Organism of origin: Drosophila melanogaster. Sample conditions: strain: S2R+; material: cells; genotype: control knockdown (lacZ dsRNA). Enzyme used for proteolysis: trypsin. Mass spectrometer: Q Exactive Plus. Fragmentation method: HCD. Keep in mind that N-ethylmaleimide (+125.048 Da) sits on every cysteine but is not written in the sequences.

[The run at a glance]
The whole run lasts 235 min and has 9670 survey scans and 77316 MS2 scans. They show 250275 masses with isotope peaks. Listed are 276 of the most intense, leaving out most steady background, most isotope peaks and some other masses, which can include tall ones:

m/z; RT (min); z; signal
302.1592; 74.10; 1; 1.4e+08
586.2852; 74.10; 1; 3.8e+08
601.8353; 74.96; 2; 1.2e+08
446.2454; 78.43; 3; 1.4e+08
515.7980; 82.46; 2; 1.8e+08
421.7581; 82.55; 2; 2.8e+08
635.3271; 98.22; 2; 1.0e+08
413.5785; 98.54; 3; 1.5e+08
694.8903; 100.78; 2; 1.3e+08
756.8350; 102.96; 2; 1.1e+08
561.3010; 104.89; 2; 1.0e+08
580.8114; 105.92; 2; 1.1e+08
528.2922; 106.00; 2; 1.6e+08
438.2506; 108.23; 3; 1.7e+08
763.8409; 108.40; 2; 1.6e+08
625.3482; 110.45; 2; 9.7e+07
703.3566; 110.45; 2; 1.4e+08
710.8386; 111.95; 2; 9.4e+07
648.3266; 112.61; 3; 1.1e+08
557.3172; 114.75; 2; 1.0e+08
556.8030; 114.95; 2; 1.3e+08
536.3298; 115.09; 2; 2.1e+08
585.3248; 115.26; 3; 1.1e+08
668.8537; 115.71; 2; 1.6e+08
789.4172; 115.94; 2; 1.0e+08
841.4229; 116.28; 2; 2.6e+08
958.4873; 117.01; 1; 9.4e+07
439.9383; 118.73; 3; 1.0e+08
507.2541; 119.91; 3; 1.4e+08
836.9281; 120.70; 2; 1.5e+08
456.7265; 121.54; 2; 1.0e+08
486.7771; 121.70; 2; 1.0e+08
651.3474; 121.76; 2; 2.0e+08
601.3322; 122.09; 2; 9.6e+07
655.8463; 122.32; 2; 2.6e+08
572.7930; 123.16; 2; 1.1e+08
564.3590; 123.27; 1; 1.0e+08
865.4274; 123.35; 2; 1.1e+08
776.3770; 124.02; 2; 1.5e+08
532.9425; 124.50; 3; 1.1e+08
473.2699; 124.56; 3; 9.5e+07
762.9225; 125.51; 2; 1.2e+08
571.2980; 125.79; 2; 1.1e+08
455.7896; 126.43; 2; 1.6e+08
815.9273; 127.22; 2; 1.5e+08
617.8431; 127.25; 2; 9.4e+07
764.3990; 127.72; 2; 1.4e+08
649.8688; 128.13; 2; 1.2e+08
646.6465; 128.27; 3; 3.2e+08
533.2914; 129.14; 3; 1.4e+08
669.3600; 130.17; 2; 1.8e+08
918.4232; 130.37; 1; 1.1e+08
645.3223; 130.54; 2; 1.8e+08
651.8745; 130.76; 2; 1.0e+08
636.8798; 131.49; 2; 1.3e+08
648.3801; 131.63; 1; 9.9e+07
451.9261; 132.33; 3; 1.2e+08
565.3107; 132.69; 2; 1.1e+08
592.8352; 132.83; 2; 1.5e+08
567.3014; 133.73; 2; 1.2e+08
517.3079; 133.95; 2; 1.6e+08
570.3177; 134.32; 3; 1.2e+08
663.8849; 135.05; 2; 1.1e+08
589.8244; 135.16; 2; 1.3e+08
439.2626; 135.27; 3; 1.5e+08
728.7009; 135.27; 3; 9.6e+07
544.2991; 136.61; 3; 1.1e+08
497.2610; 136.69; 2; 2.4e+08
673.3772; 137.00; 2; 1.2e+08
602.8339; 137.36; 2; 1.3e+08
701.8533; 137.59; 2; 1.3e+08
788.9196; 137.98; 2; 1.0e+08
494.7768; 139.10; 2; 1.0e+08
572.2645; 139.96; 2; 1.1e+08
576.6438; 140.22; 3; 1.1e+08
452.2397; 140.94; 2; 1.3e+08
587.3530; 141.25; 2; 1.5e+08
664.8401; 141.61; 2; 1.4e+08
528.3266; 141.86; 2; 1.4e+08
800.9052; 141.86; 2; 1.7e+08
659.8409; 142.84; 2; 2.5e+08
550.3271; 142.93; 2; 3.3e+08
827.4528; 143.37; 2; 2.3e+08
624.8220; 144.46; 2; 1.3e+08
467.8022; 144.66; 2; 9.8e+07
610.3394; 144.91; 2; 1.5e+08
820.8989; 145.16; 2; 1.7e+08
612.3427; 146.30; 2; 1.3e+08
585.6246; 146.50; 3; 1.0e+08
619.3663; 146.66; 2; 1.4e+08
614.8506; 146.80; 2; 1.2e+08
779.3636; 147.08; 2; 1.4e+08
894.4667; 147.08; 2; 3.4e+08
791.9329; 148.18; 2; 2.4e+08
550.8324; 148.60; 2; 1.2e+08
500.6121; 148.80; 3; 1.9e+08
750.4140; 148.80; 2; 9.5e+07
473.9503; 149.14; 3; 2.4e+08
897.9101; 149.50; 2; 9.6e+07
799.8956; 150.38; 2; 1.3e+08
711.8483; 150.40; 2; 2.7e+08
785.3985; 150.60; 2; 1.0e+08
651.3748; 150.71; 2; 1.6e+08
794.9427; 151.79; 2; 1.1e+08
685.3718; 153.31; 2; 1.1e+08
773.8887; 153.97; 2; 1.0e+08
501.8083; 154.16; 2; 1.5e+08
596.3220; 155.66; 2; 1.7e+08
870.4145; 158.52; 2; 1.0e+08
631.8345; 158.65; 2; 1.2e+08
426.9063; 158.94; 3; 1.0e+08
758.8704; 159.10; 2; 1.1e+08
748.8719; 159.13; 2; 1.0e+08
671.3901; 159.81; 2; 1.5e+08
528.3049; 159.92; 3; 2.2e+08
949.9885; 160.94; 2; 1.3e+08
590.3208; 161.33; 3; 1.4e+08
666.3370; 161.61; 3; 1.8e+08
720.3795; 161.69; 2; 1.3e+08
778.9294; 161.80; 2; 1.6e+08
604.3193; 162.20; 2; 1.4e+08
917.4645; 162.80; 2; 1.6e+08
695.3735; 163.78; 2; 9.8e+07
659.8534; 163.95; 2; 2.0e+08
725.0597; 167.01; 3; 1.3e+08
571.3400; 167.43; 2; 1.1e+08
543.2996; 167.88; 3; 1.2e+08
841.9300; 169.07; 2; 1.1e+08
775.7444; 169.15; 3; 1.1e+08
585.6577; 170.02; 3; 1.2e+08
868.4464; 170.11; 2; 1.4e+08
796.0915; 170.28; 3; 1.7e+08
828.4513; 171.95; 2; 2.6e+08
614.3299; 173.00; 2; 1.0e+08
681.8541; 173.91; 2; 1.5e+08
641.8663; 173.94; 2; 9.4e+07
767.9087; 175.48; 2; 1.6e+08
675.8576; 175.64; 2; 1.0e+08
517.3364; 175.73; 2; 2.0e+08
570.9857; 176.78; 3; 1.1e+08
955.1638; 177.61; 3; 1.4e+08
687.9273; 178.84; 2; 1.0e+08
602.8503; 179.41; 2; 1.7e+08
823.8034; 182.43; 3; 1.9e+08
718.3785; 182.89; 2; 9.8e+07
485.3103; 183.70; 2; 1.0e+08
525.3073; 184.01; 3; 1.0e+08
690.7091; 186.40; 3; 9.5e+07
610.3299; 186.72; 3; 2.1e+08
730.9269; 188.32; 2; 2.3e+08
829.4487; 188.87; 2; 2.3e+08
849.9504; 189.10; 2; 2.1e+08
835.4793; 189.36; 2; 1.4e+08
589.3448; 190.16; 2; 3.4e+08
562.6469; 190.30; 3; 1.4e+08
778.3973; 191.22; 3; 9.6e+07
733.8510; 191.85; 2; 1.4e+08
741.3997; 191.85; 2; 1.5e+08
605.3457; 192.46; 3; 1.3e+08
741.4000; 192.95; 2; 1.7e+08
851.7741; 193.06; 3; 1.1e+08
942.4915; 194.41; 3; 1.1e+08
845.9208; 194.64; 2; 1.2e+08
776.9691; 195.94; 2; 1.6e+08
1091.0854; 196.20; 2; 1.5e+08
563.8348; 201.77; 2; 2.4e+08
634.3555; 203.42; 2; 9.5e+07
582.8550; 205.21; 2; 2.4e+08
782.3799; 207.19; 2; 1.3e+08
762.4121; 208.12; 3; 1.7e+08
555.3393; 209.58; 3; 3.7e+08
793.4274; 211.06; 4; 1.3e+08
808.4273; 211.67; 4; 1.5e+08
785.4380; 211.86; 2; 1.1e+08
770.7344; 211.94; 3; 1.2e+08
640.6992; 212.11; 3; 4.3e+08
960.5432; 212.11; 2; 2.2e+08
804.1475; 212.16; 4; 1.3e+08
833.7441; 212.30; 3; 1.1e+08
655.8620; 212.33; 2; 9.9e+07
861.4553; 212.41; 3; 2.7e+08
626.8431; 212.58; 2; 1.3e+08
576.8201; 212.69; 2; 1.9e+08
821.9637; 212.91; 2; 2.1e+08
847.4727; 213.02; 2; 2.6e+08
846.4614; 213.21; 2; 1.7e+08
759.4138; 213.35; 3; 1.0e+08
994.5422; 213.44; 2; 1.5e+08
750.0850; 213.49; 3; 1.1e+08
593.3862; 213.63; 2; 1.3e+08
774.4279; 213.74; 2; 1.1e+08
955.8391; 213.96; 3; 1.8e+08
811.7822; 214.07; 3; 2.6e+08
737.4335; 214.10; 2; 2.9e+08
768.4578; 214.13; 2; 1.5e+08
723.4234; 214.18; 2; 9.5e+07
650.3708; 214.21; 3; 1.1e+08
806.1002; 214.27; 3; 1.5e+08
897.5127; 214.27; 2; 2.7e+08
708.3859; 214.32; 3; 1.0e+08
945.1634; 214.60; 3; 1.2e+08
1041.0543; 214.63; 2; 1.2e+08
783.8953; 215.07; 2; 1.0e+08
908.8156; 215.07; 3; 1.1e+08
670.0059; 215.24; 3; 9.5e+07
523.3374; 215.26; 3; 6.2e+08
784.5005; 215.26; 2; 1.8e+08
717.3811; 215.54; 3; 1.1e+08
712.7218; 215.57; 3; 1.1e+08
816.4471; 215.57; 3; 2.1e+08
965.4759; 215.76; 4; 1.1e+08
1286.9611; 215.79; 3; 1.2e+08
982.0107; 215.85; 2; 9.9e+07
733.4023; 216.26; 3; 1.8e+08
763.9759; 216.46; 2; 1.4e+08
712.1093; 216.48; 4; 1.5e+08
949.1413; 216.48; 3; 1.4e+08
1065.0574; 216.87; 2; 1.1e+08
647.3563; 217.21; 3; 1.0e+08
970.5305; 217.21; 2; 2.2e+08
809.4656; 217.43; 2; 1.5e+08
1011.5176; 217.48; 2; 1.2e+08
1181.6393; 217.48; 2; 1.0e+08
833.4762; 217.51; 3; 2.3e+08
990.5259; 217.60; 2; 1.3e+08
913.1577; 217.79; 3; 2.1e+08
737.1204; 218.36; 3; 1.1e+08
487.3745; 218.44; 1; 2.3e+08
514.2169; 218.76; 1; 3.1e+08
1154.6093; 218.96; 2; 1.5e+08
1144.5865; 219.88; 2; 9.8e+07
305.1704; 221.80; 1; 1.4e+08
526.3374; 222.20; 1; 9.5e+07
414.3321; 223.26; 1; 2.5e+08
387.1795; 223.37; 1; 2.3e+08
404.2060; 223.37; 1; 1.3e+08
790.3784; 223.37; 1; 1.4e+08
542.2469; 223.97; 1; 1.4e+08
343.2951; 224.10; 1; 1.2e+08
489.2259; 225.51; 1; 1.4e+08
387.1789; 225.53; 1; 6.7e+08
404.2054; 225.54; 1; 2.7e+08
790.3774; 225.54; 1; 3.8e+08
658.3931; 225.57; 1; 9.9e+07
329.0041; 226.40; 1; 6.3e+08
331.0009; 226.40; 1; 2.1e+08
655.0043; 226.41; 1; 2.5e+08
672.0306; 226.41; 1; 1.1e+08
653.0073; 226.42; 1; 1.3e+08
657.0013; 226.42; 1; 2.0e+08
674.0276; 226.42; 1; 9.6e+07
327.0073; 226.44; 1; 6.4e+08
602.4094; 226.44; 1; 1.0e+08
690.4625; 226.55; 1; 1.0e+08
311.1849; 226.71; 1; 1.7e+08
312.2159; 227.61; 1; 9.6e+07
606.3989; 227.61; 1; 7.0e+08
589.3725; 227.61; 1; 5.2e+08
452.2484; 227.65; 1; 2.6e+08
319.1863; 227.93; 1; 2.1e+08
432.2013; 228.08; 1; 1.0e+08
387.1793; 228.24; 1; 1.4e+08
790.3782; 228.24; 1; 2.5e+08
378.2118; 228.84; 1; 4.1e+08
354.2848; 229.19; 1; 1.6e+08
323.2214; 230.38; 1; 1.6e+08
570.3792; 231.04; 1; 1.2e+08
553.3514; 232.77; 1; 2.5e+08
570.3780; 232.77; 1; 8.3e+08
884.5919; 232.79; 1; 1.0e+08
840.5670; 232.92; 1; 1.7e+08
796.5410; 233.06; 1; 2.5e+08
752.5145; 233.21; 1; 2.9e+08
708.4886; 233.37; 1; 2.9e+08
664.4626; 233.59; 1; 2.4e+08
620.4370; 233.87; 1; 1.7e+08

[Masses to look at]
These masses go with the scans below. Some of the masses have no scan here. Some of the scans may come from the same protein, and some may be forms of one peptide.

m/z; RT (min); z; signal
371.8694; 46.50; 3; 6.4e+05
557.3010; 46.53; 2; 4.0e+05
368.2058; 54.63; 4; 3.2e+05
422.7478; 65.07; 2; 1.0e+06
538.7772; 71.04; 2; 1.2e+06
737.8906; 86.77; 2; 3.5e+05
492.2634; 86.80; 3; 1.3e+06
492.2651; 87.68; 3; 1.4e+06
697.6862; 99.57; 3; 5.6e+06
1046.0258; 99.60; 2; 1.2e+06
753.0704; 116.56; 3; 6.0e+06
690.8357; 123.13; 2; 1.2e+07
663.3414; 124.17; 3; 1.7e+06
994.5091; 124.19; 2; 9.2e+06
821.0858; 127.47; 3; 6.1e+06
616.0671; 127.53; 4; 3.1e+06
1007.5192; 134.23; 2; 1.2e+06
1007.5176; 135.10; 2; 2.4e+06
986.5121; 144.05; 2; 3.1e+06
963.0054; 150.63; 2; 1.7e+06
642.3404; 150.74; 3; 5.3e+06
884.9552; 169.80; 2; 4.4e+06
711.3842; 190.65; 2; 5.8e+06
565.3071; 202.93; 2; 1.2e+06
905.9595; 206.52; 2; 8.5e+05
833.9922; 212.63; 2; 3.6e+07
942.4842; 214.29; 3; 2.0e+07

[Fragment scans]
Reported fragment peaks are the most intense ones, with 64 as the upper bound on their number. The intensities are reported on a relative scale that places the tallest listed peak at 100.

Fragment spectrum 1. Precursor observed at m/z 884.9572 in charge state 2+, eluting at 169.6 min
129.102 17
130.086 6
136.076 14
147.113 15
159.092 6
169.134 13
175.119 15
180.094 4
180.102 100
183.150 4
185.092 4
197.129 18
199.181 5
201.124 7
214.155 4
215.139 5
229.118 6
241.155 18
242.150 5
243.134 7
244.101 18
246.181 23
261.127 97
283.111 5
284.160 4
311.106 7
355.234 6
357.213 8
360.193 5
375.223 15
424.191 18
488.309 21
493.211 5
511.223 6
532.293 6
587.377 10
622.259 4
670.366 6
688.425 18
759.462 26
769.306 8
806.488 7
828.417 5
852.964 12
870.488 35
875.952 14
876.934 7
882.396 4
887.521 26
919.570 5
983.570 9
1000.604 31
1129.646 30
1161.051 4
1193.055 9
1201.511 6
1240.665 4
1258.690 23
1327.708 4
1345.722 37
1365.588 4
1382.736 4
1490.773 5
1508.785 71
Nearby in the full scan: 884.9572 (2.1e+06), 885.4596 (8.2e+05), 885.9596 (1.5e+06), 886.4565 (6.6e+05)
Candidate peptides:
1. LM(ox)YSEELQATVLEVK 99%
Fragment assignments:
- y1-H2O, 129.102
- y1-NH3, 130.086
- immonium Y, 136.076
- y1, 147.113
- b2-CH4SO, 197.129
- int(TV), 201.124
- int(LQ-CO), 214.155
- int(EL-CO), 215.139
- int(EV), 229.118
- int(LQ), 242.150
- int(EL), 243.134
- y2, 246.181
- b2, 261.127
- int(M(ox)Y-CO), 283.111
- int(M(ox)Y), 311.106
- y3-H2O, 357.213
- b3-CH4SO, 360.193
- y3, 375.223
- b3, 424.191
- y4, 488.309
- b4-H2O, 493.211
- b4, 511.223
- y5, 587.377
- b5-H2O, 622.259
- y6, 688.425
- y7, 759.462
- b6, 769.306
- y14(2+), 828.417
- y8-NH3, 870.488
- precursor-H2O(2+), 875.952
- b7, 882.396
- y8, 887.521
- y9-NH3, 983.570
- y9, 1000.604
- y10, 1129.646
- y11, 1258.690
- y12-H2O, 1327.708
- y12, 1345.722
- y13-H2O, 1490.773
- y13, 1508.785

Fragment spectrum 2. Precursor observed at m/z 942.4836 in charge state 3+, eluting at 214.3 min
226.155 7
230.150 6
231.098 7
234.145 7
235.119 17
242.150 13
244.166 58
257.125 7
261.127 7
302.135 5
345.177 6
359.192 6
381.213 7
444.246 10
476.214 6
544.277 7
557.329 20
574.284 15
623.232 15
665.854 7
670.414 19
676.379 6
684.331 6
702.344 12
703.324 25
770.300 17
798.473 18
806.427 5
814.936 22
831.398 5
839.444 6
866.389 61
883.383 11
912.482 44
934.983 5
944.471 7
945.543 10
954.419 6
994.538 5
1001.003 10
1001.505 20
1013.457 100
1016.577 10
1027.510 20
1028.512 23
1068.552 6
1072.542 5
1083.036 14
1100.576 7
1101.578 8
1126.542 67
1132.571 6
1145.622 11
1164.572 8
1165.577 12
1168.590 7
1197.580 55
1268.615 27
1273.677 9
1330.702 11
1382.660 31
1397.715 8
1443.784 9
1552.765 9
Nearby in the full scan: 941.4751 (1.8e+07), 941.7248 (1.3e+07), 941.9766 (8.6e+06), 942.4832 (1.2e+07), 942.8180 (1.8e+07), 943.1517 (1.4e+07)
Candidate peptides:
1. TKDVILQFAEQGLNAALFYENTDPK 99%
Fragment assignments:
- y2-H2O, 226.155
- b2, 230.150
- int(LQ), 242.150
- y2, 244.166
- int(NAA), 257.125
- b3, 345.177
- y3, 359.192
- b4, 444.246
- int(QFAE), 476.214
- b5, 557.329
- y5, 574.284
- b12(2+), 665.854
- b6, 670.414
- y6, 703.324
- b7, 798.473
- b15-NH3(2+), 806.427
- b15(2+), 814.936
- y7, 866.389
- b8, 945.543
- y8, 1013.457
- b9, 1016.577
- y9, 1126.542
- b10, 1145.622
- y10, 1197.580
- y11, 1268.615
- b11, 1273.677
- b12, 1330.702
- y12, 1382.660
- b13, 1443.784
- y14, 1552.765

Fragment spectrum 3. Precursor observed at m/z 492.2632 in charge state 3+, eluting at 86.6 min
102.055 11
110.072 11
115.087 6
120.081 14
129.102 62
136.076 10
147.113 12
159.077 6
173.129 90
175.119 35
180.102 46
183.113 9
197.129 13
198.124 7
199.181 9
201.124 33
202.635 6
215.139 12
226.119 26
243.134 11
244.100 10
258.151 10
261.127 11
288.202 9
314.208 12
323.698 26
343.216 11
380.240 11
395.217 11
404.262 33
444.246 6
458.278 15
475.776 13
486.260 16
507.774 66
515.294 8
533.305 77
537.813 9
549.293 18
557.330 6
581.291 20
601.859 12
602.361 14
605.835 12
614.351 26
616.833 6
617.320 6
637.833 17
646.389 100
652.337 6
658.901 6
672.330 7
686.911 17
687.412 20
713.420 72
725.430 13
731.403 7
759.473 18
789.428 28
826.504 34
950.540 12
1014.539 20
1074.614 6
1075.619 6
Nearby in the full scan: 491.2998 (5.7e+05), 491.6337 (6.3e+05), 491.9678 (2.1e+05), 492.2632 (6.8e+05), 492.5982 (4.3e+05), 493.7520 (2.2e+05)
Candidate peptides:
1. SLLM(ox)PQPM(ox)KELR 99%
Fragment assignments:
- immonium E, 102.055
- a2, 173.129
- y1, 175.119
- b2-H2O, 183.113
- b2, 201.124
- y2, 288.202
- b3, 314.208
- y6(2+), 395.217
- y8-CH4SO(2+), 475.776
- precursor-H2O(3+), 486.260
- y8(2+), 507.774
- y9-CH4SO(2+), 549.293
- y9(2+), 581.291
- y10-CH4SO(2+), 605.835
- y10(2+), 637.833
- y6-CH4SO, 725.430
- y6, 789.428
- y8-CH4SO, 950.540
- y8, 1014.539
Looks chimeric with: VGLKSEVILETKR (3+), giving y3 404.262, y4 533.305, b6 614.351, y5 646.389, b7 713.420, y6 759.473, b8 826.504, y9 1074.614

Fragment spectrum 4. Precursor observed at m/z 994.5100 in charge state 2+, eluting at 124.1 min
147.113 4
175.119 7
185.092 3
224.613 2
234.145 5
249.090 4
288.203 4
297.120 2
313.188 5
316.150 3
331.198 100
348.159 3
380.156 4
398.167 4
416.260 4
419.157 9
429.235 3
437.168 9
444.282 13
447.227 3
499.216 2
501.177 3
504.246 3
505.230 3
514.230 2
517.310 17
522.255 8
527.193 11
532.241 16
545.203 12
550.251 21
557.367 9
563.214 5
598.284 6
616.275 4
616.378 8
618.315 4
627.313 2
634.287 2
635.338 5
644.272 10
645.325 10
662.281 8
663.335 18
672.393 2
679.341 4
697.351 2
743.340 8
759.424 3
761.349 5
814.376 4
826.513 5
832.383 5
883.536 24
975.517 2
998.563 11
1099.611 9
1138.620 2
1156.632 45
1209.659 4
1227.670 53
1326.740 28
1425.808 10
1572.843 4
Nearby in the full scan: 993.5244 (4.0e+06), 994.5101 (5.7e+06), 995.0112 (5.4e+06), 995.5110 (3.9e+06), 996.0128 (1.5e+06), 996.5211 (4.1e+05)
Candidate peptides:
1. EGQTM(ox)VVAGTDGPIVTQIR 99%
Fragment assignments:
- y1, 175.119
- int(TM(ox)), 249.090
- y2, 288.203
- b3-H2O, 297.120
- int(TM(ox)V), 348.159
- b4-H2O, 398.167
- y3, 416.260
- int(TM(ox)VV), 447.227
- b5-CH4SO, 499.216
- y4, 517.310
- b5-H2O, 545.203
- b5, 563.214
- b6-CH4SO, 598.284
- y5, 616.378
- a6, 634.287
- b6-H2O, 644.272
- b6, 662.281
- b7-CH4SO, 697.351
- b7-H2O, 743.340
- b7, 761.349
- b8-H2O, 814.376
- y7, 826.513
- b8, 832.383
- y8, 883.536
- y9, 998.563
- y10, 1099.611
- y11-H2O, 1138.620
- y11, 1156.632
- y12-H2O, 1209.659
- y12, 1227.670
- y13, 1326.740
- y14, 1425.808
- y15, 1572.843

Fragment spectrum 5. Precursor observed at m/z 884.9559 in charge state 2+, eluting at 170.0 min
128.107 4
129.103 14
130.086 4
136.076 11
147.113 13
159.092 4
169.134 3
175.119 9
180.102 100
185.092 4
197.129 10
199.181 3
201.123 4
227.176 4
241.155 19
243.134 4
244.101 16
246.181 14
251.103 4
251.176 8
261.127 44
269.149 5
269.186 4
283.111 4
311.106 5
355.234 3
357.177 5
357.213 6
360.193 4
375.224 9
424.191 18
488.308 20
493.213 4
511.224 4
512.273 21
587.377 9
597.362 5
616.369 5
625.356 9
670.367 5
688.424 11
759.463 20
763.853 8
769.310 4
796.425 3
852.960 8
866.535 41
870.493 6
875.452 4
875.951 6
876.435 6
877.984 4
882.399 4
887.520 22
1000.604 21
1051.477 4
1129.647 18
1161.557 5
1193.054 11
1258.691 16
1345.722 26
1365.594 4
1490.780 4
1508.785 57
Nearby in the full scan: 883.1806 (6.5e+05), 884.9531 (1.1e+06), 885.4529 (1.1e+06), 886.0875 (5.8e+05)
Same precursor as scan 1 and at about the same time. Shared peaks include that scan's y6, y7, y8, y9, y10, y11, y12 and y13.
Candidate peptides:
1. LM(ox)YSEELQATVLEVK 99%
Fragment assignments:
- y1-H2O, 129.103
- y1-NH3, 130.086
- immonium Y, 136.076
- y1, 147.113
- b2-CH4SO, 197.129
- int(TV), 201.123
- int(EL), 243.134
- y2, 246.181
- int(YS), 251.103
- b2, 261.127
- int(M(ox)Y-CO), 283.111
- int(M(ox)Y), 311.106
- y3-H2O, 357.213
- b3-CH4SO, 360.193
- y3, 375.224
- b3, 424.191
- y4, 488.308
- b4-H2O, 493.213
- b4, 511.224
- y5, 587.377
- y6, 688.424
- y7, 759.463
- b6, 769.310
- precursor-CH4SO(2+), 852.960
- y8-NH3, 870.493
- precursor-H2O(2+), 875.951
- precursor-NH3(2+), 876.435
- b7, 882.399
- y8, 887.520
- y9, 1000.604
- y10, 1129.647
- y11, 1258.691
- y12, 1345.722
- y13-H2O, 1490.780
- y13, 1508.785

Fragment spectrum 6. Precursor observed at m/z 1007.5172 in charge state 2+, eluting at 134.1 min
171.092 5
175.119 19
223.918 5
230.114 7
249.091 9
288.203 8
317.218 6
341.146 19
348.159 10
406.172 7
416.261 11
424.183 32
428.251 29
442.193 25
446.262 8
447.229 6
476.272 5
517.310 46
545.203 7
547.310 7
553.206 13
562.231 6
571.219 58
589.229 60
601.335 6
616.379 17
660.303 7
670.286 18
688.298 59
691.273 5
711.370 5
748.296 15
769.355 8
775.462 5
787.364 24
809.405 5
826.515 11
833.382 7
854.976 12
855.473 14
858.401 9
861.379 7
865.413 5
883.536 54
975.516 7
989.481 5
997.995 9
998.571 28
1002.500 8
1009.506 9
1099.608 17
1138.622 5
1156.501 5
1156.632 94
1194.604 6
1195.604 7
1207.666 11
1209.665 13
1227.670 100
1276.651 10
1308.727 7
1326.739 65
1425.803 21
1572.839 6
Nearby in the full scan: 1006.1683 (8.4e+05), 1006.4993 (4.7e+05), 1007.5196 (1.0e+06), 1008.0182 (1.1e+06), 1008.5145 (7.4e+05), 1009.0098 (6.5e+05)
Against scan 4, the neutral mass is about 26.01 Da heavier. The peaks in common include that scan's y8, y9, y10, y11, y12, y13, y14 and y15. Shifted by that mass: scan 4's b5 to 589.229, b6 to 688.298, b7 to 787.364, b8 to 858.401.
Candidate peptides:
1. (+26)-EGQTM(ox)VVAGTDGPIVTQIR 85%
Fragment assignments:
- y1, 175.119
- int(QT), 230.114
- int(TM(ox)), 249.091
- y2, 288.203
- b3, 341.146
- int(TM(ox)V), 348.159
- y3, 416.261
- b4-H2O, 424.183
- b4, 442.193
- int(TM(ox)VV), 447.229
- y4, 517.310
- b5-H2O, 571.219
- b5, 589.229
- y5, 616.379
- a6, 660.303
- b6-H2O, 670.286
- b6, 688.298
- b7-H2O, 769.355
- b7, 787.364
- y7, 826.515
- b8, 858.401
- y8, 883.536
- precursor-CH4SO(2+), 975.516
- y9, 998.571
- y10, 1099.608
- y11-H2O, 1138.622
- y11, 1156.632
- y12-H2O, 1209.665
- y12, 1227.670
- y13-H2O, 1308.727
- y13, 1326.739
- y14, 1425.803
- y15, 1572.839

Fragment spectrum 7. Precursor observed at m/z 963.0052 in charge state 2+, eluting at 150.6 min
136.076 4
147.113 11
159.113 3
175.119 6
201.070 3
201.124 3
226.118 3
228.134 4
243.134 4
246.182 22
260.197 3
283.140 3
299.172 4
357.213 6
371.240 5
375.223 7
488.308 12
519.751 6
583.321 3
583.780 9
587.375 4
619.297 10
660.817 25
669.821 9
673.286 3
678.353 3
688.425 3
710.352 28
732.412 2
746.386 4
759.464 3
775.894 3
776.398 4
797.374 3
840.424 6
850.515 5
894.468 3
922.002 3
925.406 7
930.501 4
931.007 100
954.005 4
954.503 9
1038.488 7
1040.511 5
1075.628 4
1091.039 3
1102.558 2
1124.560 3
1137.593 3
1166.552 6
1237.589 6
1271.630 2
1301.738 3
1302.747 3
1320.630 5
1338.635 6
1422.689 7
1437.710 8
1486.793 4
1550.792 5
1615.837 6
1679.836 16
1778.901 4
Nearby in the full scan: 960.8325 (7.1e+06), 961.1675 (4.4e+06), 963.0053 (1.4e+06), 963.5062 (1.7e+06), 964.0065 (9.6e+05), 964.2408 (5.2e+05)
Compared with scan 1, the neutral mass is about 156.10 Da heavier. Recurring here: that scan's y1, y2, y3, y4, y5, y6 and y7. Shifted by that mass: that scan's b6 to 925.406 (b7 here), b7 to 1038.488 (b8 here).
Candidate peptides:
1. RLM(ox)YSEELQATVLEVK 99%
Fragment assignments:
- immonium Y, 136.076
- y1, 147.113
- int(TV), 201.124
- int(EL), 243.134
- y2, 246.182
- y3-H2O, 357.213
- y3, 375.223
- y4, 488.308
- b8(2+), 519.751
- b9(2+), 583.780
- y5, 587.375
- b10(2+), 619.297
- b11-H2O(2+), 660.817
- b11(2+), 669.821
- y6, 688.425
- b12-H2O(2+), 710.352
- y13-NH3(2+), 746.386
- y7, 759.464
- b13(2+), 775.894
- b13(2+) 13C, 776.398
- b14(2+), 840.424
- b7, 925.406
- precursor-CH4SO(2+), 931.007
- precursor-H2O(2+), 954.005
- precursor-NH3(2+), 954.503
- b8, 1038.488
- b9-CH4SO, 1102.558
- b9, 1166.552
- b10, 1237.589
- b11-H2O, 1320.630
- b11, 1338.635
- b12, 1437.710
- b13-CH4SO, 1486.793
- b13, 1550.792
- b14-CH4SO, 1615.837
- b14, 1679.836
- b15, 1778.901

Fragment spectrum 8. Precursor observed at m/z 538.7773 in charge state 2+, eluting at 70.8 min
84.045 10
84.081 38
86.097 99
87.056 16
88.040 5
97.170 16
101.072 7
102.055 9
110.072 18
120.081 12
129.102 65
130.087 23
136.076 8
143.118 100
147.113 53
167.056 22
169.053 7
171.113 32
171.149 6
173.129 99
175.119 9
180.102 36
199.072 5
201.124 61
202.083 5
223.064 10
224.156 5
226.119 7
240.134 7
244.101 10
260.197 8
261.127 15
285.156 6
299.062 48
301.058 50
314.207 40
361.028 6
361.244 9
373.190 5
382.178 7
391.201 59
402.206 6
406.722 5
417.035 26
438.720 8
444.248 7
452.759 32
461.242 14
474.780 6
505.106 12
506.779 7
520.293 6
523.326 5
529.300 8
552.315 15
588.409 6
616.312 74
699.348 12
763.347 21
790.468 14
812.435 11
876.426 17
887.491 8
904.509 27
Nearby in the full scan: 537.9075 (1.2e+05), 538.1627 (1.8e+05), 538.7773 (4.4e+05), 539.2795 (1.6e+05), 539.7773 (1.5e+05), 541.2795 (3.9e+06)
Compared with scan 3, this peptide measures about 398.23 Da lighter. The peaks in common include scan 3's b2 and b3. Shifted by that mass, divided by the ion's charge: scan 3's y6 to 391.201 (y3 here), y8 to 616.312 (y5 here), y9(2+) to 382.178 (y6(2+) here), y10(2+) to 438.720 (y7(2+) here).
Candidate peptides:
1. SLLM(ox)PQPM(ox)K 99%
Fragment assignments:
- immonium Q-NH3, 84.045
- immonium K-NH3, 84.081
- immonium L/I, 86.097
- immonium Q, 101.072
- y1-H2O, 129.102
- y1-NH3, 130.087
- y1, 147.113
- a2, 173.129
- b2, 201.124
- int(PQ), 226.119
- int(LM(ox)), 261.127
- b3, 314.207
- y3-H2O, 373.190
- y6(2+), 382.178
- y3, 391.201
- y7-CH4SO(2+), 406.722
- y7(2+), 438.720
- b4, 461.242
- precursor-CH4SO(2+), 506.779
- y5-CH4SO, 552.315
- y5, 616.312
- y6-CH4SO, 699.348
- y6, 763.347
- y7-CH4SO, 812.435
- y7, 876.426

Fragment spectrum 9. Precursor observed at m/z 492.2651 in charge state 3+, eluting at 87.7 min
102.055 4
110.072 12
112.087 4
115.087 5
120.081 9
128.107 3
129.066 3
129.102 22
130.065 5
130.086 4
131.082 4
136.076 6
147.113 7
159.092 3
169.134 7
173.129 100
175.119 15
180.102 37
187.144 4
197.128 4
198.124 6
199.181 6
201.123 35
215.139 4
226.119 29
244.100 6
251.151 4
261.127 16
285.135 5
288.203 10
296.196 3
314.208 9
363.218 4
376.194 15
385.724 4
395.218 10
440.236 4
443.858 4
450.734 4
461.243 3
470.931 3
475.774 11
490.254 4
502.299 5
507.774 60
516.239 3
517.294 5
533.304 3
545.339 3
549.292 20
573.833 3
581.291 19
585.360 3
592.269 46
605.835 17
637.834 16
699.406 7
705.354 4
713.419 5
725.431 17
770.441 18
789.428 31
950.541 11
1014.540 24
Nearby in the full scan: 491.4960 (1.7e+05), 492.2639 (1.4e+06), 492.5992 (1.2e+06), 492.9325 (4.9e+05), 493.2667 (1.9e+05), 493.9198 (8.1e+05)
The same precursor as scan 3. The peaks in common include that scan's y1, y2, y6, y6(2+), y8, y8(2+), y9(2+) and y10(2+).
Candidate peptides:
1. SLLM(ox)PQPM(ox)KELR 99%
Fragment assignments:
- immonium E, 102.055
- immonium R-NH3, 112.087
- a2, 173.129
- y1, 175.119
- int(PQ-CO), 198.124
- b2, 201.123
- int(PQ), 226.119
- int(LM(ox)), 261.127
- y2, 288.203
- b3-H2O, 296.196
- b3, 314.208
- y6-CH4SO(2+), 363.218
- y6(2+), 395.218
- y7-NH3(2+), 450.734
- b4, 461.243
- precursor-CH4SO(3+), 470.931
- y8-CH4SO(2+), 475.774
- y8(2+), 507.774
- y4, 545.339
- y9-CH4SO(2+), 549.292
- y9(2+), 581.291
- y10-CH4SO(2+), 605.835
- y10(2+), 637.834
- y6-CH4SO, 725.431
- y6, 789.428
- y8-CH4SO, 950.541
- y8, 1014.540
Looks chimeric with: KIETLNAITDSNR (3+), giving y3 376.194, b5 585.360, y5 592.269, b6 699.406, y6 705.354, b7 770.441

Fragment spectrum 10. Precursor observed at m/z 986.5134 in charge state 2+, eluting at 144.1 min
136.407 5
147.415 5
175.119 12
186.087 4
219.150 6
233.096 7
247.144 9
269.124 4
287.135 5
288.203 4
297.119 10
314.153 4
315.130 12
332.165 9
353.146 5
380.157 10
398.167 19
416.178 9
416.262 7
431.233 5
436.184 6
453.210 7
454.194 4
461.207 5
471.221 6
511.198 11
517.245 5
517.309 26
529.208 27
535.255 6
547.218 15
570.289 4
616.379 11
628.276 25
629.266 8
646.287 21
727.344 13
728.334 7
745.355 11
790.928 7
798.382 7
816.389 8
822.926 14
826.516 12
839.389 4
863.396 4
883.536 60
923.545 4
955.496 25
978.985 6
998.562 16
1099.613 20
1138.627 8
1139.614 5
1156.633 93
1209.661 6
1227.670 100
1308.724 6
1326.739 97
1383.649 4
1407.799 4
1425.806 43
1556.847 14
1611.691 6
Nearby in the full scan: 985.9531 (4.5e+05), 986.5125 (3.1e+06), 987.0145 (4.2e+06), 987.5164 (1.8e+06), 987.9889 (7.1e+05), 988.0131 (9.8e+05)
Against scan 4, the neutral mass is about 15.99 Da lighter. The peaks in common include that scan's y7, y8, y9, y10, y11, y12, y13 and y14. Shifted by that mass: scan 4's b5 to 547.218, b6 to 646.287, b7 to 745.355, b8 to 816.389, y15 to 1556.847.
Candidate peptides:
1. EGQTMVVAGTDGPIVTQIR 99%
Fragment assignments:
- y1, 175.119
- int(GQ), 186.087
- int(TM), 233.096
- a3, 287.135
- y2, 288.203
- b3-H2O, 297.119
- int(TMV-H2O), 314.153
- b3, 315.130
- int(TMV), 332.165
- b4-H2O, 398.167
- b4, 416.178
- y3, 416.262
- int(TMVV), 431.233
- y4, 517.309
- b5-H2O, 529.208
- b5, 547.218
- y5, 616.379
- b6-H2O, 628.276
- b6-NH3, 629.266
- b6, 646.287
- b7-H2O, 727.344
- b7-NH3, 728.334
- b7, 745.355
- b8-H2O, 798.382
- b8, 816.389
- y7, 826.516
- y8, 883.536
- y9, 998.562
- y10, 1099.613
- y11-H2O, 1138.627
- y11-NH3, 1139.614
- y11, 1156.633
- y12-H2O, 1209.661
- y12, 1227.670
- y13-H2O, 1308.724
- y13, 1326.739
- y14-H2O, 1407.799
- y14, 1425.806
- y15, 1556.847

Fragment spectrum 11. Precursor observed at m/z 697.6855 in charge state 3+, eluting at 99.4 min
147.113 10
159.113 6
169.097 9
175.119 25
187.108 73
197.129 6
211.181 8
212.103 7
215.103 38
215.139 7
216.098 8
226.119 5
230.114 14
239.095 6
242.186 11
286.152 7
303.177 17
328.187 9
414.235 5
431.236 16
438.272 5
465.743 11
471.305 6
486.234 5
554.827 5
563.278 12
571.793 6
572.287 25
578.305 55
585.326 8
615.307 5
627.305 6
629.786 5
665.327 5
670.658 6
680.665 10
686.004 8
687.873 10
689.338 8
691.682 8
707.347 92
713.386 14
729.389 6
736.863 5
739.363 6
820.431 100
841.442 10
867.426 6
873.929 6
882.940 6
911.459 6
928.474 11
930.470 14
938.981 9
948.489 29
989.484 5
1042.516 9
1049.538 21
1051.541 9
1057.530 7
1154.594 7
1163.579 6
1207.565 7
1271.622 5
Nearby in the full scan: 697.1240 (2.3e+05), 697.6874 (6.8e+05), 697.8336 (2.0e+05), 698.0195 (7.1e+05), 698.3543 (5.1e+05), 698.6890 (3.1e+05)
Candidate peptides:
1. DVLKEQQSNTQLEFQQR 99%
Fragment assignments:
- y1, 175.119
- a2, 187.108
- int(TQ-H2O), 212.103
- b2, 215.103
- int(QS), 216.098
- int(TQ), 230.114
- int(LK), 242.186
- y2-NH3, 286.152
- y2, 303.177
- b3, 328.187
- y3, 431.236
- b4-H2O, 438.272
- y7-H2O(2+), 465.743
- b10-H2O(2+), 563.278
- b10(2+), 572.287
- y4, 578.305
- b5, 585.326
- b11-H2O(2+), 627.305
- y5-H2O, 689.338
- precursor-H2O(3+), 691.682
- y5, 707.347
- b6, 713.386
- y6, 820.431
- b7, 841.442
- y14-NH3(2+), 873.929
- b8, 928.474
- y15(2+), 938.981
- y7, 948.489
- b9, 1042.516
- y8, 1049.538
- y9, 1163.579
- b11, 1271.622

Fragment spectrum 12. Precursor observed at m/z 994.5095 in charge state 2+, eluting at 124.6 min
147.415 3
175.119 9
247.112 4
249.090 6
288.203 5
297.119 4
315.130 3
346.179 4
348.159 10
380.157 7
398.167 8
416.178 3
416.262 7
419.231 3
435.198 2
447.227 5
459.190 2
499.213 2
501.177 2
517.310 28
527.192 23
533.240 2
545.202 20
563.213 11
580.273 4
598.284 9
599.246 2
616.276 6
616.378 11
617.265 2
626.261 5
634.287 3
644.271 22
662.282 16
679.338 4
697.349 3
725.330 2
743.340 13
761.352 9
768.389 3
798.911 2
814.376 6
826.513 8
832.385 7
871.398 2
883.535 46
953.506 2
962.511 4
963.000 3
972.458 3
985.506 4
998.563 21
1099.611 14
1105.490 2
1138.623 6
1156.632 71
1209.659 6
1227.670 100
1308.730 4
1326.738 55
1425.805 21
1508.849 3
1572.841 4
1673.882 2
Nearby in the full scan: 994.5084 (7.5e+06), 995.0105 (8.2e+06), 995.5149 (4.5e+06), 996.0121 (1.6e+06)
Same precursor as scan 4 and at about the same time. Recurring here: that scan's y8, y9, y10, y11, y12, y13, y14 and y15.
Candidate peptides:
1. EGQTM(ox)VVAGTDGPIVTQIR 99%
Fragment assignments:
- y1, 175.119
- int(M(ox)V), 247.112
- int(TM(ox)), 249.090
- y2, 288.203
- b3-H2O, 297.119
- b3, 315.130
- int(M(ox)VV), 346.179
- int(TM(ox)V), 348.159
- b4-H2O, 398.167
- b4, 416.178
- y3, 416.262
- int(TM(ox)VV), 447.227
- b5-CH4SO, 499.213
- y4, 517.310
- b5-H2O, 545.202
- b5, 563.213
- b6-CH4SO, 598.284
- y5, 616.378
- a6, 634.287
- b6-H2O, 644.271
- b6, 662.282
- b7-CH4SO, 697.349
- b7-H2O, 743.340
- b7, 761.352
- b8-CH4SO, 768.389
- b8-H2O, 814.376
- y7, 826.513
- b8, 832.385
- b9-H2O, 871.398
- y8, 883.535
- precursor-CH4SO(2+), 962.511
- precursor-H2O(2+), 985.506
- y9, 998.563
- y10, 1099.611
- b11, 1105.490
- y11-H2O, 1138.623
- y11, 1156.632
- y12-H2O, 1209.659
- y12, 1227.670
- y13-H2O, 1308.730
- y13, 1326.738
- y14, 1425.805
- y15-CH4SO, 1508.849
- y15, 1572.841
- y16, 1673.882

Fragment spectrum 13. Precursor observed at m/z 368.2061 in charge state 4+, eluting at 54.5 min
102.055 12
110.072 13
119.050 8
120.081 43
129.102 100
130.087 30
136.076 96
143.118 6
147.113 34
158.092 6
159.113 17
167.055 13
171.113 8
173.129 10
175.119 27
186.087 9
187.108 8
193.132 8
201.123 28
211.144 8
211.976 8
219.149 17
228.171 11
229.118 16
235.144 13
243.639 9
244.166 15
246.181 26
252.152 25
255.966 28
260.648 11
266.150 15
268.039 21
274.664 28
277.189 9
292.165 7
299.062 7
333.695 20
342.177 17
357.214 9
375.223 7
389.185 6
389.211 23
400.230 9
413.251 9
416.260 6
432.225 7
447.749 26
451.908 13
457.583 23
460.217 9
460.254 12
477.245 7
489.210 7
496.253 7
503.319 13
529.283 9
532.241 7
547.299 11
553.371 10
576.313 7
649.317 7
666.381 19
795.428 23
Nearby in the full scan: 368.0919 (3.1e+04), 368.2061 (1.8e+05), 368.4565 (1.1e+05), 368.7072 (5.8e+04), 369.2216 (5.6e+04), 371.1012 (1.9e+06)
Candidate peptides:
1. VKNAYVEYKEVK 99%
Fragment assignments:
- immonium E, 102.055
- y1-H2O, 129.102
- y1-NH3, 130.087
- immonium Y, 136.076
- y1, 147.113
- b2-NH3, 211.144
- b2, 228.171
- y2, 246.181
- y5(2+), 333.695
- y3-H2O, 357.214
- y3, 375.223
- y6-H2O(2+), 389.211
- b4, 413.251
- y7(2+), 447.749
- y11(3+), 457.583
- int(KNAY), 477.245
- y4, 503.319
- y8(2+), 529.283
- b5, 576.313
- y5, 666.381
- y6, 795.428

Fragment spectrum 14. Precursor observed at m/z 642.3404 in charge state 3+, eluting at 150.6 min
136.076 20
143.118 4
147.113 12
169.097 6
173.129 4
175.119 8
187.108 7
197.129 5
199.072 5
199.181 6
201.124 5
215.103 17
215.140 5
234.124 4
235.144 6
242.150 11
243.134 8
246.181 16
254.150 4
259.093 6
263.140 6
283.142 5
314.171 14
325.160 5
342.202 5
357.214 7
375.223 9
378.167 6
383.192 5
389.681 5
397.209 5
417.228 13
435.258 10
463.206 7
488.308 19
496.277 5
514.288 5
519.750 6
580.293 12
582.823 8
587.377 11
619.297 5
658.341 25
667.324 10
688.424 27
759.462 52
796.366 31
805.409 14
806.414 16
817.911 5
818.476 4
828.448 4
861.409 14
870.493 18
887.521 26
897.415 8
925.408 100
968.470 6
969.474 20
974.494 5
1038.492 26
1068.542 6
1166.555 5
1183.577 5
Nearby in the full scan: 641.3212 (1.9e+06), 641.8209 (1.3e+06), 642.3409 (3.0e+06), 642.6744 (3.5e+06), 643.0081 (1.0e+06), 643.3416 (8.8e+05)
The same neutral mass as scan 7, at another charge and at about the same time. The peaks in common include that scan's b10(2+), y1, y2, y3, y4, y5, y6 and y7.
Candidate peptides:
1. RLM(ox)YSEELQATVLEVK 99%
Fragment assignments:
- immonium Y, 136.076
- y1, 147.113
- int(TV-CO), 173.129
- int(TV), 201.124
- int(EL-CO), 215.140
- int(LQ), 242.150
- int(EL), 243.134
- y2, 246.181
- int(EE), 259.093
- b5-H2O(2+), 325.160
- int(VLE), 342.202
- y3-H2O, 357.214
- y3, 375.223
- b6-H2O(2+), 389.681
- b3, 417.228
- y8-H2O(2+), 435.258
- b7(2+), 463.206
- y4, 488.308
- b8(2+), 519.750
- b4, 580.293
- y5, 587.377
- b10(2+), 619.297
- b5, 667.324
- y6, 688.424
- y7, 759.462
- b6, 796.366
- b7-CH4SO, 861.409
- y8-NH3, 870.493
- y8, 887.521
- a7, 897.415
- b7, 925.408
- b8-CH4SO, 974.494
- b8, 1038.492
- b9, 1166.555

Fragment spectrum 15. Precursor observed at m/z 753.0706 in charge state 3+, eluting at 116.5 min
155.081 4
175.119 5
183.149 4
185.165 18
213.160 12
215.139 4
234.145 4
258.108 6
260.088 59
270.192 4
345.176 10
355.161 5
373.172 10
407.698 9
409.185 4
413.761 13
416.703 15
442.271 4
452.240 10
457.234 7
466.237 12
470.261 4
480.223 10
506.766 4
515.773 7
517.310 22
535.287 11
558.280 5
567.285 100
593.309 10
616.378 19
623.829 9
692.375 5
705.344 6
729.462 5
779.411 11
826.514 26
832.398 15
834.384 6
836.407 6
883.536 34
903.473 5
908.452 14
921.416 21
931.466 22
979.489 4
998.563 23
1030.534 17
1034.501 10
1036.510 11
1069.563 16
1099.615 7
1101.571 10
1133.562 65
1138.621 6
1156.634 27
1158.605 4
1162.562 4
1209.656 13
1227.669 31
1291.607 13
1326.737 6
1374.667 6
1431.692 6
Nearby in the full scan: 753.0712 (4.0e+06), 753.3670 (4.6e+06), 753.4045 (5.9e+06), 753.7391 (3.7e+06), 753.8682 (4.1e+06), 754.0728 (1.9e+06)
Relative to scan 4, the neutral mass is about 269.18 Da heavier. Recurring here: that scan's y5, y7, y8, y9, y10, y11, y12 and y13. Moved by the same mass: that scan's b5 to 832.398 (b7 here), b6 to 931.466 (b8 here), b7 to 1030.534 (b9 here), b8 to 1101.571 (b10 here).
Candidate peptides:
1. LREGQTM(ox)VVAGTDGPIVTQIR 99%
Fragment assignments:
- int(GP), 155.081
- y1, 175.119
- int(IV-CO), 185.165
- int(IV), 213.160
- b2, 270.192
- b7-H2O(2+), 407.698
- y7(2+), 413.761
- b7(2+), 416.703
- y8(2+), 442.271
- b8-H2O(2+), 457.234
- b8(2+), 466.237
- b9-H2O(2+), 506.766
- b9(2+), 515.773
- y4, 517.310
- b5-NH3, 567.285
- y5, 616.378
- y6, 729.462
- y7, 826.514
- b7, 832.398
- y8, 883.536
- a8, 903.473
- b8, 931.466
- y9, 998.563
- b9, 1030.534
- y10, 1099.615
- b10, 1101.571
- y11-H2O, 1138.621
- y11, 1156.634
- y12-H2O, 1209.656
- y12, 1227.669
- y13, 1326.737
- b13, 1374.667
- b14, 1431.692
Looks chimeric with: SGDLPGAESVLASM(ox)R (2+), giving b3 260.088, b4 373.172, y3 409.185, y4 480.223, y5 593.309, y6 692.375, y7 779.411, y8 908.452, y9 979.489, y10 1036.510, y11 1133.562

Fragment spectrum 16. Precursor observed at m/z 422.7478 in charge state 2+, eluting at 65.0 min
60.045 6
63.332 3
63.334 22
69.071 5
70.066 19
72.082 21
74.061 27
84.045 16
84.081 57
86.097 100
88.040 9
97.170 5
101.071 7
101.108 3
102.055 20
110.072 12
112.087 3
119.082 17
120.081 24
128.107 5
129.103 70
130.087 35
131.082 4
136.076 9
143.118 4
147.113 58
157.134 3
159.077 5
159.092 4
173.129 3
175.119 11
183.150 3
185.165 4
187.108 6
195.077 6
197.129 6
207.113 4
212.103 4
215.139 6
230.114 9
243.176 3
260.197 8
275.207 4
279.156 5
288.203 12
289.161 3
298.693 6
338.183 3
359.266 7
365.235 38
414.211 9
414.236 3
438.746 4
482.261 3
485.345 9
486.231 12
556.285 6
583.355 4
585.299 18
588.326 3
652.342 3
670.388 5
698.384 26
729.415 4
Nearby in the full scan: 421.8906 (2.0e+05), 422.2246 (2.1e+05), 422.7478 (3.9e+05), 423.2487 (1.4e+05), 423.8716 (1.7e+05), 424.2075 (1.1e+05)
Candidate peptides:
1. DVRDVLK 35%
Fragment assignments:
- immonium V, 72.082
- immonium K-NH3, 84.081
- immonium L/I, 86.097
- a1, 88.040
- immonium K, 101.108
- immonium R-NH3, 112.087
- y1-H2O, 129.103
- y1-NH3, 130.087
- y1, 147.113
- a2, 187.108
- y2, 260.197
- y3, 359.266
- y6(2+), 365.235
- precursor-NH3(2+), 414.236
- b4, 486.231
- b5, 585.299
- a6, 670.388
- b6, 698.384

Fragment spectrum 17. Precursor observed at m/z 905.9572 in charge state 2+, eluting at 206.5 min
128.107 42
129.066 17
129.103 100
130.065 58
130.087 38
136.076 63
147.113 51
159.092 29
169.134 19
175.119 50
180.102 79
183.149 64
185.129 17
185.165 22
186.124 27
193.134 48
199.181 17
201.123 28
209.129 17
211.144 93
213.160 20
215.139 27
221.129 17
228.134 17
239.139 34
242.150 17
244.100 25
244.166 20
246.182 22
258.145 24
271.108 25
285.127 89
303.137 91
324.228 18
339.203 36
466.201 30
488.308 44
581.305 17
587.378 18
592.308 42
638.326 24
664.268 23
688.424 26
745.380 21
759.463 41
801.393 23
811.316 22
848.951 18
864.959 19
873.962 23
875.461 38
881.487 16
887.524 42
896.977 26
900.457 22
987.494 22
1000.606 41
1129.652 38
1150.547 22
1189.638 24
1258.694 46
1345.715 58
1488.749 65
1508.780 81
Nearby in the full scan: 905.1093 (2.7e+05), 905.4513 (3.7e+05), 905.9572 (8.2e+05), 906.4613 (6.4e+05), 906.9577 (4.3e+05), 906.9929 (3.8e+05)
Relative to scan 1, this peptide measures about 42.00 Da heavier. Shared peaks include scan 1's y6, y7, y8, y9, y10, y11, y12 and y13. Shifted by that mass: that scan's b3 to 466.201, b6 to 811.316.
Candidate peptides:
1. (ac)-LM(ox)YSEELQATVLEVK 80%
Fragment assignments:
- a1, 128.107
- y1-H2O, 129.103
- y1-NH3, 130.087
- immonium Y, 136.076
- y1, 147.113
- b2-CH4SO, 239.139
- y2, 246.182
- b2-H2O, 285.127
- b2, 303.137
- b3, 466.201
- y4, 488.308
- y5, 587.378
- b5-H2O, 664.268
- y6, 688.424
- y7, 759.463
- b6, 811.316
- precursor-CH4SO(2+), 873.962
- y8, 887.524
- y9, 1000.606
- y10, 1129.652
- y11, 1258.694
- y12, 1345.715
- y13, 1508.780

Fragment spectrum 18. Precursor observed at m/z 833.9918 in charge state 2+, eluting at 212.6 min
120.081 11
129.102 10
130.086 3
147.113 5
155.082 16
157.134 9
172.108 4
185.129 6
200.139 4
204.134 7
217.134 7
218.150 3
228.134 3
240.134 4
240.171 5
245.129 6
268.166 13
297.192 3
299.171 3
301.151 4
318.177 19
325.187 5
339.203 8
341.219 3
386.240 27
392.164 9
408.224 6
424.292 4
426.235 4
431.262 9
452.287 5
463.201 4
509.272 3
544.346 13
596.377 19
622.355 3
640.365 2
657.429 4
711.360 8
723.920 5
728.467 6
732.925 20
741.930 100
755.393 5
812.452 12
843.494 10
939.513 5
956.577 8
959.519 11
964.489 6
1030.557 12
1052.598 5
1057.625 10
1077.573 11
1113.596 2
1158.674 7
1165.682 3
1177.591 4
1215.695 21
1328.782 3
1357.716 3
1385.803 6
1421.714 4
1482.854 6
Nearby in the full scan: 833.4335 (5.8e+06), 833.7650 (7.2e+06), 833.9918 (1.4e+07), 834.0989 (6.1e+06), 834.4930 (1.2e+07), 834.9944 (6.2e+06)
Candidate peptides:
1. ALPGLGTTIDAILINGK 99%
Fragment assignments:
- y1-H2O, 129.102
- y1-NH3, 130.086
- y1, 147.113
- int(PG), 155.082
- a2, 157.134
- b2, 185.129
- int(IN-CO), 200.139
- y2, 204.134
- int(IN), 228.134
- int(LPG), 268.166
- y3-NH3, 301.151
- y3, 318.177
- int(PGLG), 325.187
- b4, 339.203
- int(LIN), 341.219
- a5, 424.292
- int(PGLGT), 426.235
- y4, 431.262
- b5, 452.287
- y5, 544.346
- y6, 657.429
- y7, 728.467
- y15-H2O(2+), 732.925
- y15(2+), 741.930
- y8, 843.494
- b10, 939.513
- y9, 956.577
- y10, 1057.625
- y11, 1158.674
- y12, 1215.695
- y13, 1328.782
- y14, 1385.803
- y15, 1482.854
Looks chimeric with: FKNGFANLALPFM(ox)AFSEPLPAAK (3+), giving y2 218.150, y4 386.240, y6 596.377, y8 812.452, y9 959.519, y10 1030.557, y11 1177.591, y13 1421.714

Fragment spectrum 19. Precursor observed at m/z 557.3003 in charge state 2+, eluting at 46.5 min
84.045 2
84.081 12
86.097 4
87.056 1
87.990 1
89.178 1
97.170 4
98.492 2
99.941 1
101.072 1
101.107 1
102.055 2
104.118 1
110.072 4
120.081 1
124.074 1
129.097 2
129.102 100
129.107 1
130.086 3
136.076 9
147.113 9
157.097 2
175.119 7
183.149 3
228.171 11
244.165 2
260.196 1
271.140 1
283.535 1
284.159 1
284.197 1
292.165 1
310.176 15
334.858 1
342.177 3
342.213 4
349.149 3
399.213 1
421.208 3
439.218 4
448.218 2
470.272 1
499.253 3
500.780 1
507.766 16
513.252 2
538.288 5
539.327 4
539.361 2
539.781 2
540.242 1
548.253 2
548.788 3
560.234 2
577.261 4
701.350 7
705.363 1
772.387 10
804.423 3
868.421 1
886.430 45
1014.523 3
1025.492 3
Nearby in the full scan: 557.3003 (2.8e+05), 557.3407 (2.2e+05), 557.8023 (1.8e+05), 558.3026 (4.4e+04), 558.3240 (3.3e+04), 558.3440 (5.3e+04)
Compared with scan 13, the neutral mass is about 356.21 Da lighter. The peaks in common include scan 13's b2 and y1. Shifted by that mass: that scan's y5 to 310.176 (y2 here), y6 to 439.218 (y3 here).
Candidate peptides:
1. VKNAYVEYK 99%
Fragment assignments:
- immonium E-H2O, 84.045
- immonium K-NH3, 84.081
- immonium N, 87.056
- immonium K, 101.107
- immonium E, 102.055
- y1-H2O, 129.102
- y1-NH3, 130.086
- immonium Y, 136.076
- y1, 147.113
- b2, 228.171
- y2-H2O, 292.165
- y2, 310.176
- y5-H2O(2+), 342.177
- b3, 342.213
- int(NAY), 349.149
- y3-H2O, 421.208
- y3, 439.218
- int(NAYV), 448.218
- y8-NH3(2+), 499.253
- y8(2+), 507.766
- y4, 538.288
- precursor-NH3(2+), 548.788
- y5, 701.350
- y6, 772.387
- b7, 804.423
- y7-H2O, 868.421
- y7, 886.430
- y8, 1014.523

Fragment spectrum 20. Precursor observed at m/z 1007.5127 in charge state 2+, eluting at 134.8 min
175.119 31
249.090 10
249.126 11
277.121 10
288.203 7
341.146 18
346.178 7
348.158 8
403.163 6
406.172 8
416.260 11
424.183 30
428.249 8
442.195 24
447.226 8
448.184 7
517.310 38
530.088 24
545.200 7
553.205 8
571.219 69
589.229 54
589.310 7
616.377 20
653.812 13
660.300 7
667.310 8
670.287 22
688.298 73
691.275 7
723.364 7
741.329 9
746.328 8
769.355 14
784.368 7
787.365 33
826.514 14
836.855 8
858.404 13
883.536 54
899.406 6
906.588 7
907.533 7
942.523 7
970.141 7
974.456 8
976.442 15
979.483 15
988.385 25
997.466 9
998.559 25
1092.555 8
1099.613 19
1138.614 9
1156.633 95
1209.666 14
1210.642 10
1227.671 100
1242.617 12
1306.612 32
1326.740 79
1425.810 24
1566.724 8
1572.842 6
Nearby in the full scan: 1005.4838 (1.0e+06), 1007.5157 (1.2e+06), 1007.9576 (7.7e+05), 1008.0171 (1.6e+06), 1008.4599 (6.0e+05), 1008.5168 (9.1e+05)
Same precursor as scan 6. The peaks in common include scan 6's y8, y9, y10, y11, y12, y13, y14 and y15.
Candidate peptides:
1. (+26)-EGQTM(ox)VVAGTDGPIVTQIR 85%
Fragment assignments:
- y1, 175.119
- int(TM(ox)), 249.090
- y2, 288.203
- b3, 341.146
- int(M(ox)VV), 346.178
- int(TM(ox)V), 348.158
- y3, 416.260
- b4-H2O, 424.183
- b4, 442.195
- int(TM(ox)VV), 447.226
- y4, 517.310
- b5-H2O, 571.219
- b5, 589.229
- y5, 616.377
- a6, 660.300
- b6-H2O, 670.287
- b6, 688.298
- b7-CH4SO, 723.364
- b7-H2O, 769.355
- b7, 787.365
- y7, 826.514
- b8, 858.404
- y8, 883.536
- y9, 998.559
- y10, 1099.613
- y11-H2O, 1138.614
- y11, 1156.633
- y12-H2O, 1209.666
- y12-NH3, 1210.642
- y12, 1227.671
- y13, 1326.740
- y14, 1425.810
- y15, 1572.842

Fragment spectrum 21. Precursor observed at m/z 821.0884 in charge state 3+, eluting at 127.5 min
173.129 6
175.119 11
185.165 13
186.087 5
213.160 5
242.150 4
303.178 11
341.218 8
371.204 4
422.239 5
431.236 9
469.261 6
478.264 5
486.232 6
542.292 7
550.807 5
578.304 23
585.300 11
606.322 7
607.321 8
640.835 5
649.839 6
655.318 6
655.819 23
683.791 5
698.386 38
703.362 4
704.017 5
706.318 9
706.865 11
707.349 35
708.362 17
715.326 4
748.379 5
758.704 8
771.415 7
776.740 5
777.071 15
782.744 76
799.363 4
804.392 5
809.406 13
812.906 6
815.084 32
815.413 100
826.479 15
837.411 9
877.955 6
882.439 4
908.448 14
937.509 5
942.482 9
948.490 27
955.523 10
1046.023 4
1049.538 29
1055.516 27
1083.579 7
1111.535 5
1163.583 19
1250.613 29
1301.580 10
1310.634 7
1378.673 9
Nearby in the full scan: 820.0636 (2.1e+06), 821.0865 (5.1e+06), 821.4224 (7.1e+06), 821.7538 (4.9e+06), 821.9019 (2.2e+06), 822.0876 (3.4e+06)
Compared with scan 11, the neutral mass is about 370.21 Da heavier. Recurring here: that scan's y1, y2, y3, y4, y5, y7, y8 and y9. Moved by the same mass: that scan's b2 to 585.300 (b5 here), b3 to 698.386 (b6 here), b5 to 955.523 (b8 here), b6 to 1083.579 (b9 here).
Candidate peptides:
1. DVRDVLKEQQSNTQLEFQQR 99%
Fragment assignments:
- y1, 175.119
- int(VL-CO), 185.165
- int(VL), 213.160
- int(QL), 242.150
- y2, 303.178
- b3, 371.204
- y3, 431.236
- b8-H2O(2+), 469.261
- b8(2+), 478.264
- b4, 486.232
- b9(2+), 542.292
- y4, 578.304
- b5, 585.300
- b10(2+), 606.322
- b11-H2O(2+), 640.835
- b11(2+), 649.839
- b6, 698.386
- b12(2+), 706.865
- y5, 707.349
- b13-H2O(2+), 748.379
- y19(3+), 782.744
- b14-NH3(2+), 812.906
- precursor-H2O(3+), 815.084
- precursor-NH3(3+), 815.413
- b7, 826.479
- b15(2+), 877.955
- y14(2+), 882.439
- b8-H2O, 937.509
- b16(2+), 942.482
- y7, 948.490
- b8, 955.523
- y17(2+), 1046.023
- y8, 1049.538
- b9, 1083.579
- y9, 1163.583
- y10, 1250.613
- y11, 1378.673

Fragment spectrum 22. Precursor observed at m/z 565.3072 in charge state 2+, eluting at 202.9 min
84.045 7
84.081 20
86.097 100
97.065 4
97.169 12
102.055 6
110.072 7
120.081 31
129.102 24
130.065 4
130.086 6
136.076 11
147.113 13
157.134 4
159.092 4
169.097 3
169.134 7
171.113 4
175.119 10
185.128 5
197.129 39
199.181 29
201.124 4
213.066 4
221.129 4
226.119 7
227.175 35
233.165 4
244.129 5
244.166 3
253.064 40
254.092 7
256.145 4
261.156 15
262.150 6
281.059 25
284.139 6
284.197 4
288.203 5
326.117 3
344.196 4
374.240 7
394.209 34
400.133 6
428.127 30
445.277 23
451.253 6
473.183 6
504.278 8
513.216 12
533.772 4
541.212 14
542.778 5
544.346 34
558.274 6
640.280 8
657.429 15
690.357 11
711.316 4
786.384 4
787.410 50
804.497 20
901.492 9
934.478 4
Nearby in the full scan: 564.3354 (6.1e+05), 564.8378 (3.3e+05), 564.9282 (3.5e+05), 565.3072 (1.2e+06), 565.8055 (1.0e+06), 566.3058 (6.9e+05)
Candidate peptides:
1. CPFIVALNK 99%
Fragment assignments:
- immonium K-NH3, 84.081
- immonium L/I, 86.097
- immonium F, 120.081
- y1-H2O, 129.102
- y1-NH3, 130.086
- y1, 147.113
- y2-NH3, 244.129
- y2, 261.156
- int(IVA), 284.197
- b2, 326.117
- y3, 374.240
- y4, 445.277
- b3, 473.183
- y5, 544.346
- y6, 657.429
- y7, 804.497

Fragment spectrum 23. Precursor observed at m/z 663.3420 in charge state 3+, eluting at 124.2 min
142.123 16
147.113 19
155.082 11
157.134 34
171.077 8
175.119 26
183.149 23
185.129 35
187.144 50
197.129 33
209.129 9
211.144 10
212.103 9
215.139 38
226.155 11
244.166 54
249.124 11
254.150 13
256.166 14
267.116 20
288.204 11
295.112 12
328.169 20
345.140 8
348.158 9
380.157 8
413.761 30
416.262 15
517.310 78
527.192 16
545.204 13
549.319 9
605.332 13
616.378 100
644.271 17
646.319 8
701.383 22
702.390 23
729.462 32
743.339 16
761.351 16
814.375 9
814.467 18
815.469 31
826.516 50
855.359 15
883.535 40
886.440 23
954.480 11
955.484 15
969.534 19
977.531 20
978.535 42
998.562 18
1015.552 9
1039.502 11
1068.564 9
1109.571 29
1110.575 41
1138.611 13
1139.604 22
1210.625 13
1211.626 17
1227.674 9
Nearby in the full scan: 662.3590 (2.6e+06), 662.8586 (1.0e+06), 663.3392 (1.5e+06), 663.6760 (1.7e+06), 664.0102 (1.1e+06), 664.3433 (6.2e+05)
The same neutral mass as scan 12, at another charge and at about the same time. Recurring here: scan 12's y2, y3, y4, y5, y7, y8, y9 and y12.
Candidate peptides:
1. EGQTM(ox)VVAGTDGPIVTQIR 99%
Fragment assignments:
- y1, 175.119
- y2, 288.204
- int(AGTD), 345.140
- int(TM(ox)V), 348.158
- y7(2+), 413.761
- y3, 416.262
- y4, 517.310
- b5-H2O, 545.204
- y12-H2O(2+), 605.332
- y5, 616.378
- b6-H2O, 644.271
- y6, 729.462
- b7-H2O, 743.339
- b7, 761.351
- b8-H2O, 814.375
- y7, 826.516
- y8, 883.535
- y9, 998.562
- y11-NH3, 1139.604
- y12, 1227.674

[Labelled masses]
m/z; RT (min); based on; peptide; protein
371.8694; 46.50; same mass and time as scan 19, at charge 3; VKNAYVEYK; eIF5B
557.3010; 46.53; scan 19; VKNAYVEYK; eIF5B
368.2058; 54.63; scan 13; VKNAYVEYKEVK; eIF5B
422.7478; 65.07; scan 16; DVRDVLK (only a guess); eIF5B, if the peptide is right
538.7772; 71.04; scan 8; SLLM(ox)PQPM(ox)K; eIF5B
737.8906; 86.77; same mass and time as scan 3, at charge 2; SLLM(ox)PQPM(ox)KELR; eIF5B
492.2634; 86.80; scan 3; SLLM(ox)PQPM(ox)KELR; eIF5B
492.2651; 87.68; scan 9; SLLM(ox)PQPM(ox)KELR; eIF5B
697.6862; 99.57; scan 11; DVLKEQQSNTQLEFQQR; eIF5B
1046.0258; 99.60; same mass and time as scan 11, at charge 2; DVLKEQQSNTQLEFQQR; eIF5B
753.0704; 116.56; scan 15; LREGQTM(ox)VVAGTDGPIVTQIR; eIF5B
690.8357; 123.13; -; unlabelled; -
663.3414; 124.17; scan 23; EGQTM(ox)VVAGTDGPIVTQIR; eIF5B
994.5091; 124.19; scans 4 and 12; EGQTM(ox)VVAGTDGPIVTQIR; eIF5B
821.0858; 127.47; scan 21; DVRDVLKEQQSNTQLEFQQR; eIF5B
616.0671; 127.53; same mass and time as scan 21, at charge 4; DVRDVLKEQQSNTQLEFQQR; eIF5B
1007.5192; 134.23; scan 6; (+26)-EGQTM(ox)VVAGTDGPIVTQIR; eIF5B
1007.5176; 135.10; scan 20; (+26)-EGQTM(ox)VVAGTDGPIVTQIR; eIF5B
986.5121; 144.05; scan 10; EGQTMVVAGTDGPIVTQIR; eIF5B
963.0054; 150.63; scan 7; RLM(ox)YSEELQATVLEVK; eIF5B
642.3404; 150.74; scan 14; RLM(ox)YSEELQATVLEVK; eIF5B
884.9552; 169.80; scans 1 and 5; LM(ox)YSEELQATVLEVK; eIF5B
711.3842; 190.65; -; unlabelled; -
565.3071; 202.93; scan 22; CPFIVALNK; eIF5B
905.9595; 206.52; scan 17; (ac)-LM(ox)YSEELQATVLEVK (uncertain); eIF5B, if the peptide is right
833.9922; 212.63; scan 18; ALPGLGTTIDAILINGK; eIF5B
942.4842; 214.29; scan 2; TKDVILQFAEQGLNAALFYENTDPK; eIF5B

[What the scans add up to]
- Scans 1, 2, 3, 4, 5, 6, 7, 8, 9, 10, 11, 12, 13, 14, 15, 18, 19, 20, 21, 22 and 23: 13 peptides of Eukaryotic translation initiation factor 5B (eIF5B, Q9NJH7). These scans cover residues 673-681, 695-739 and 773-850 of its 1144 residues. Scans 16 and 17 may belong here too.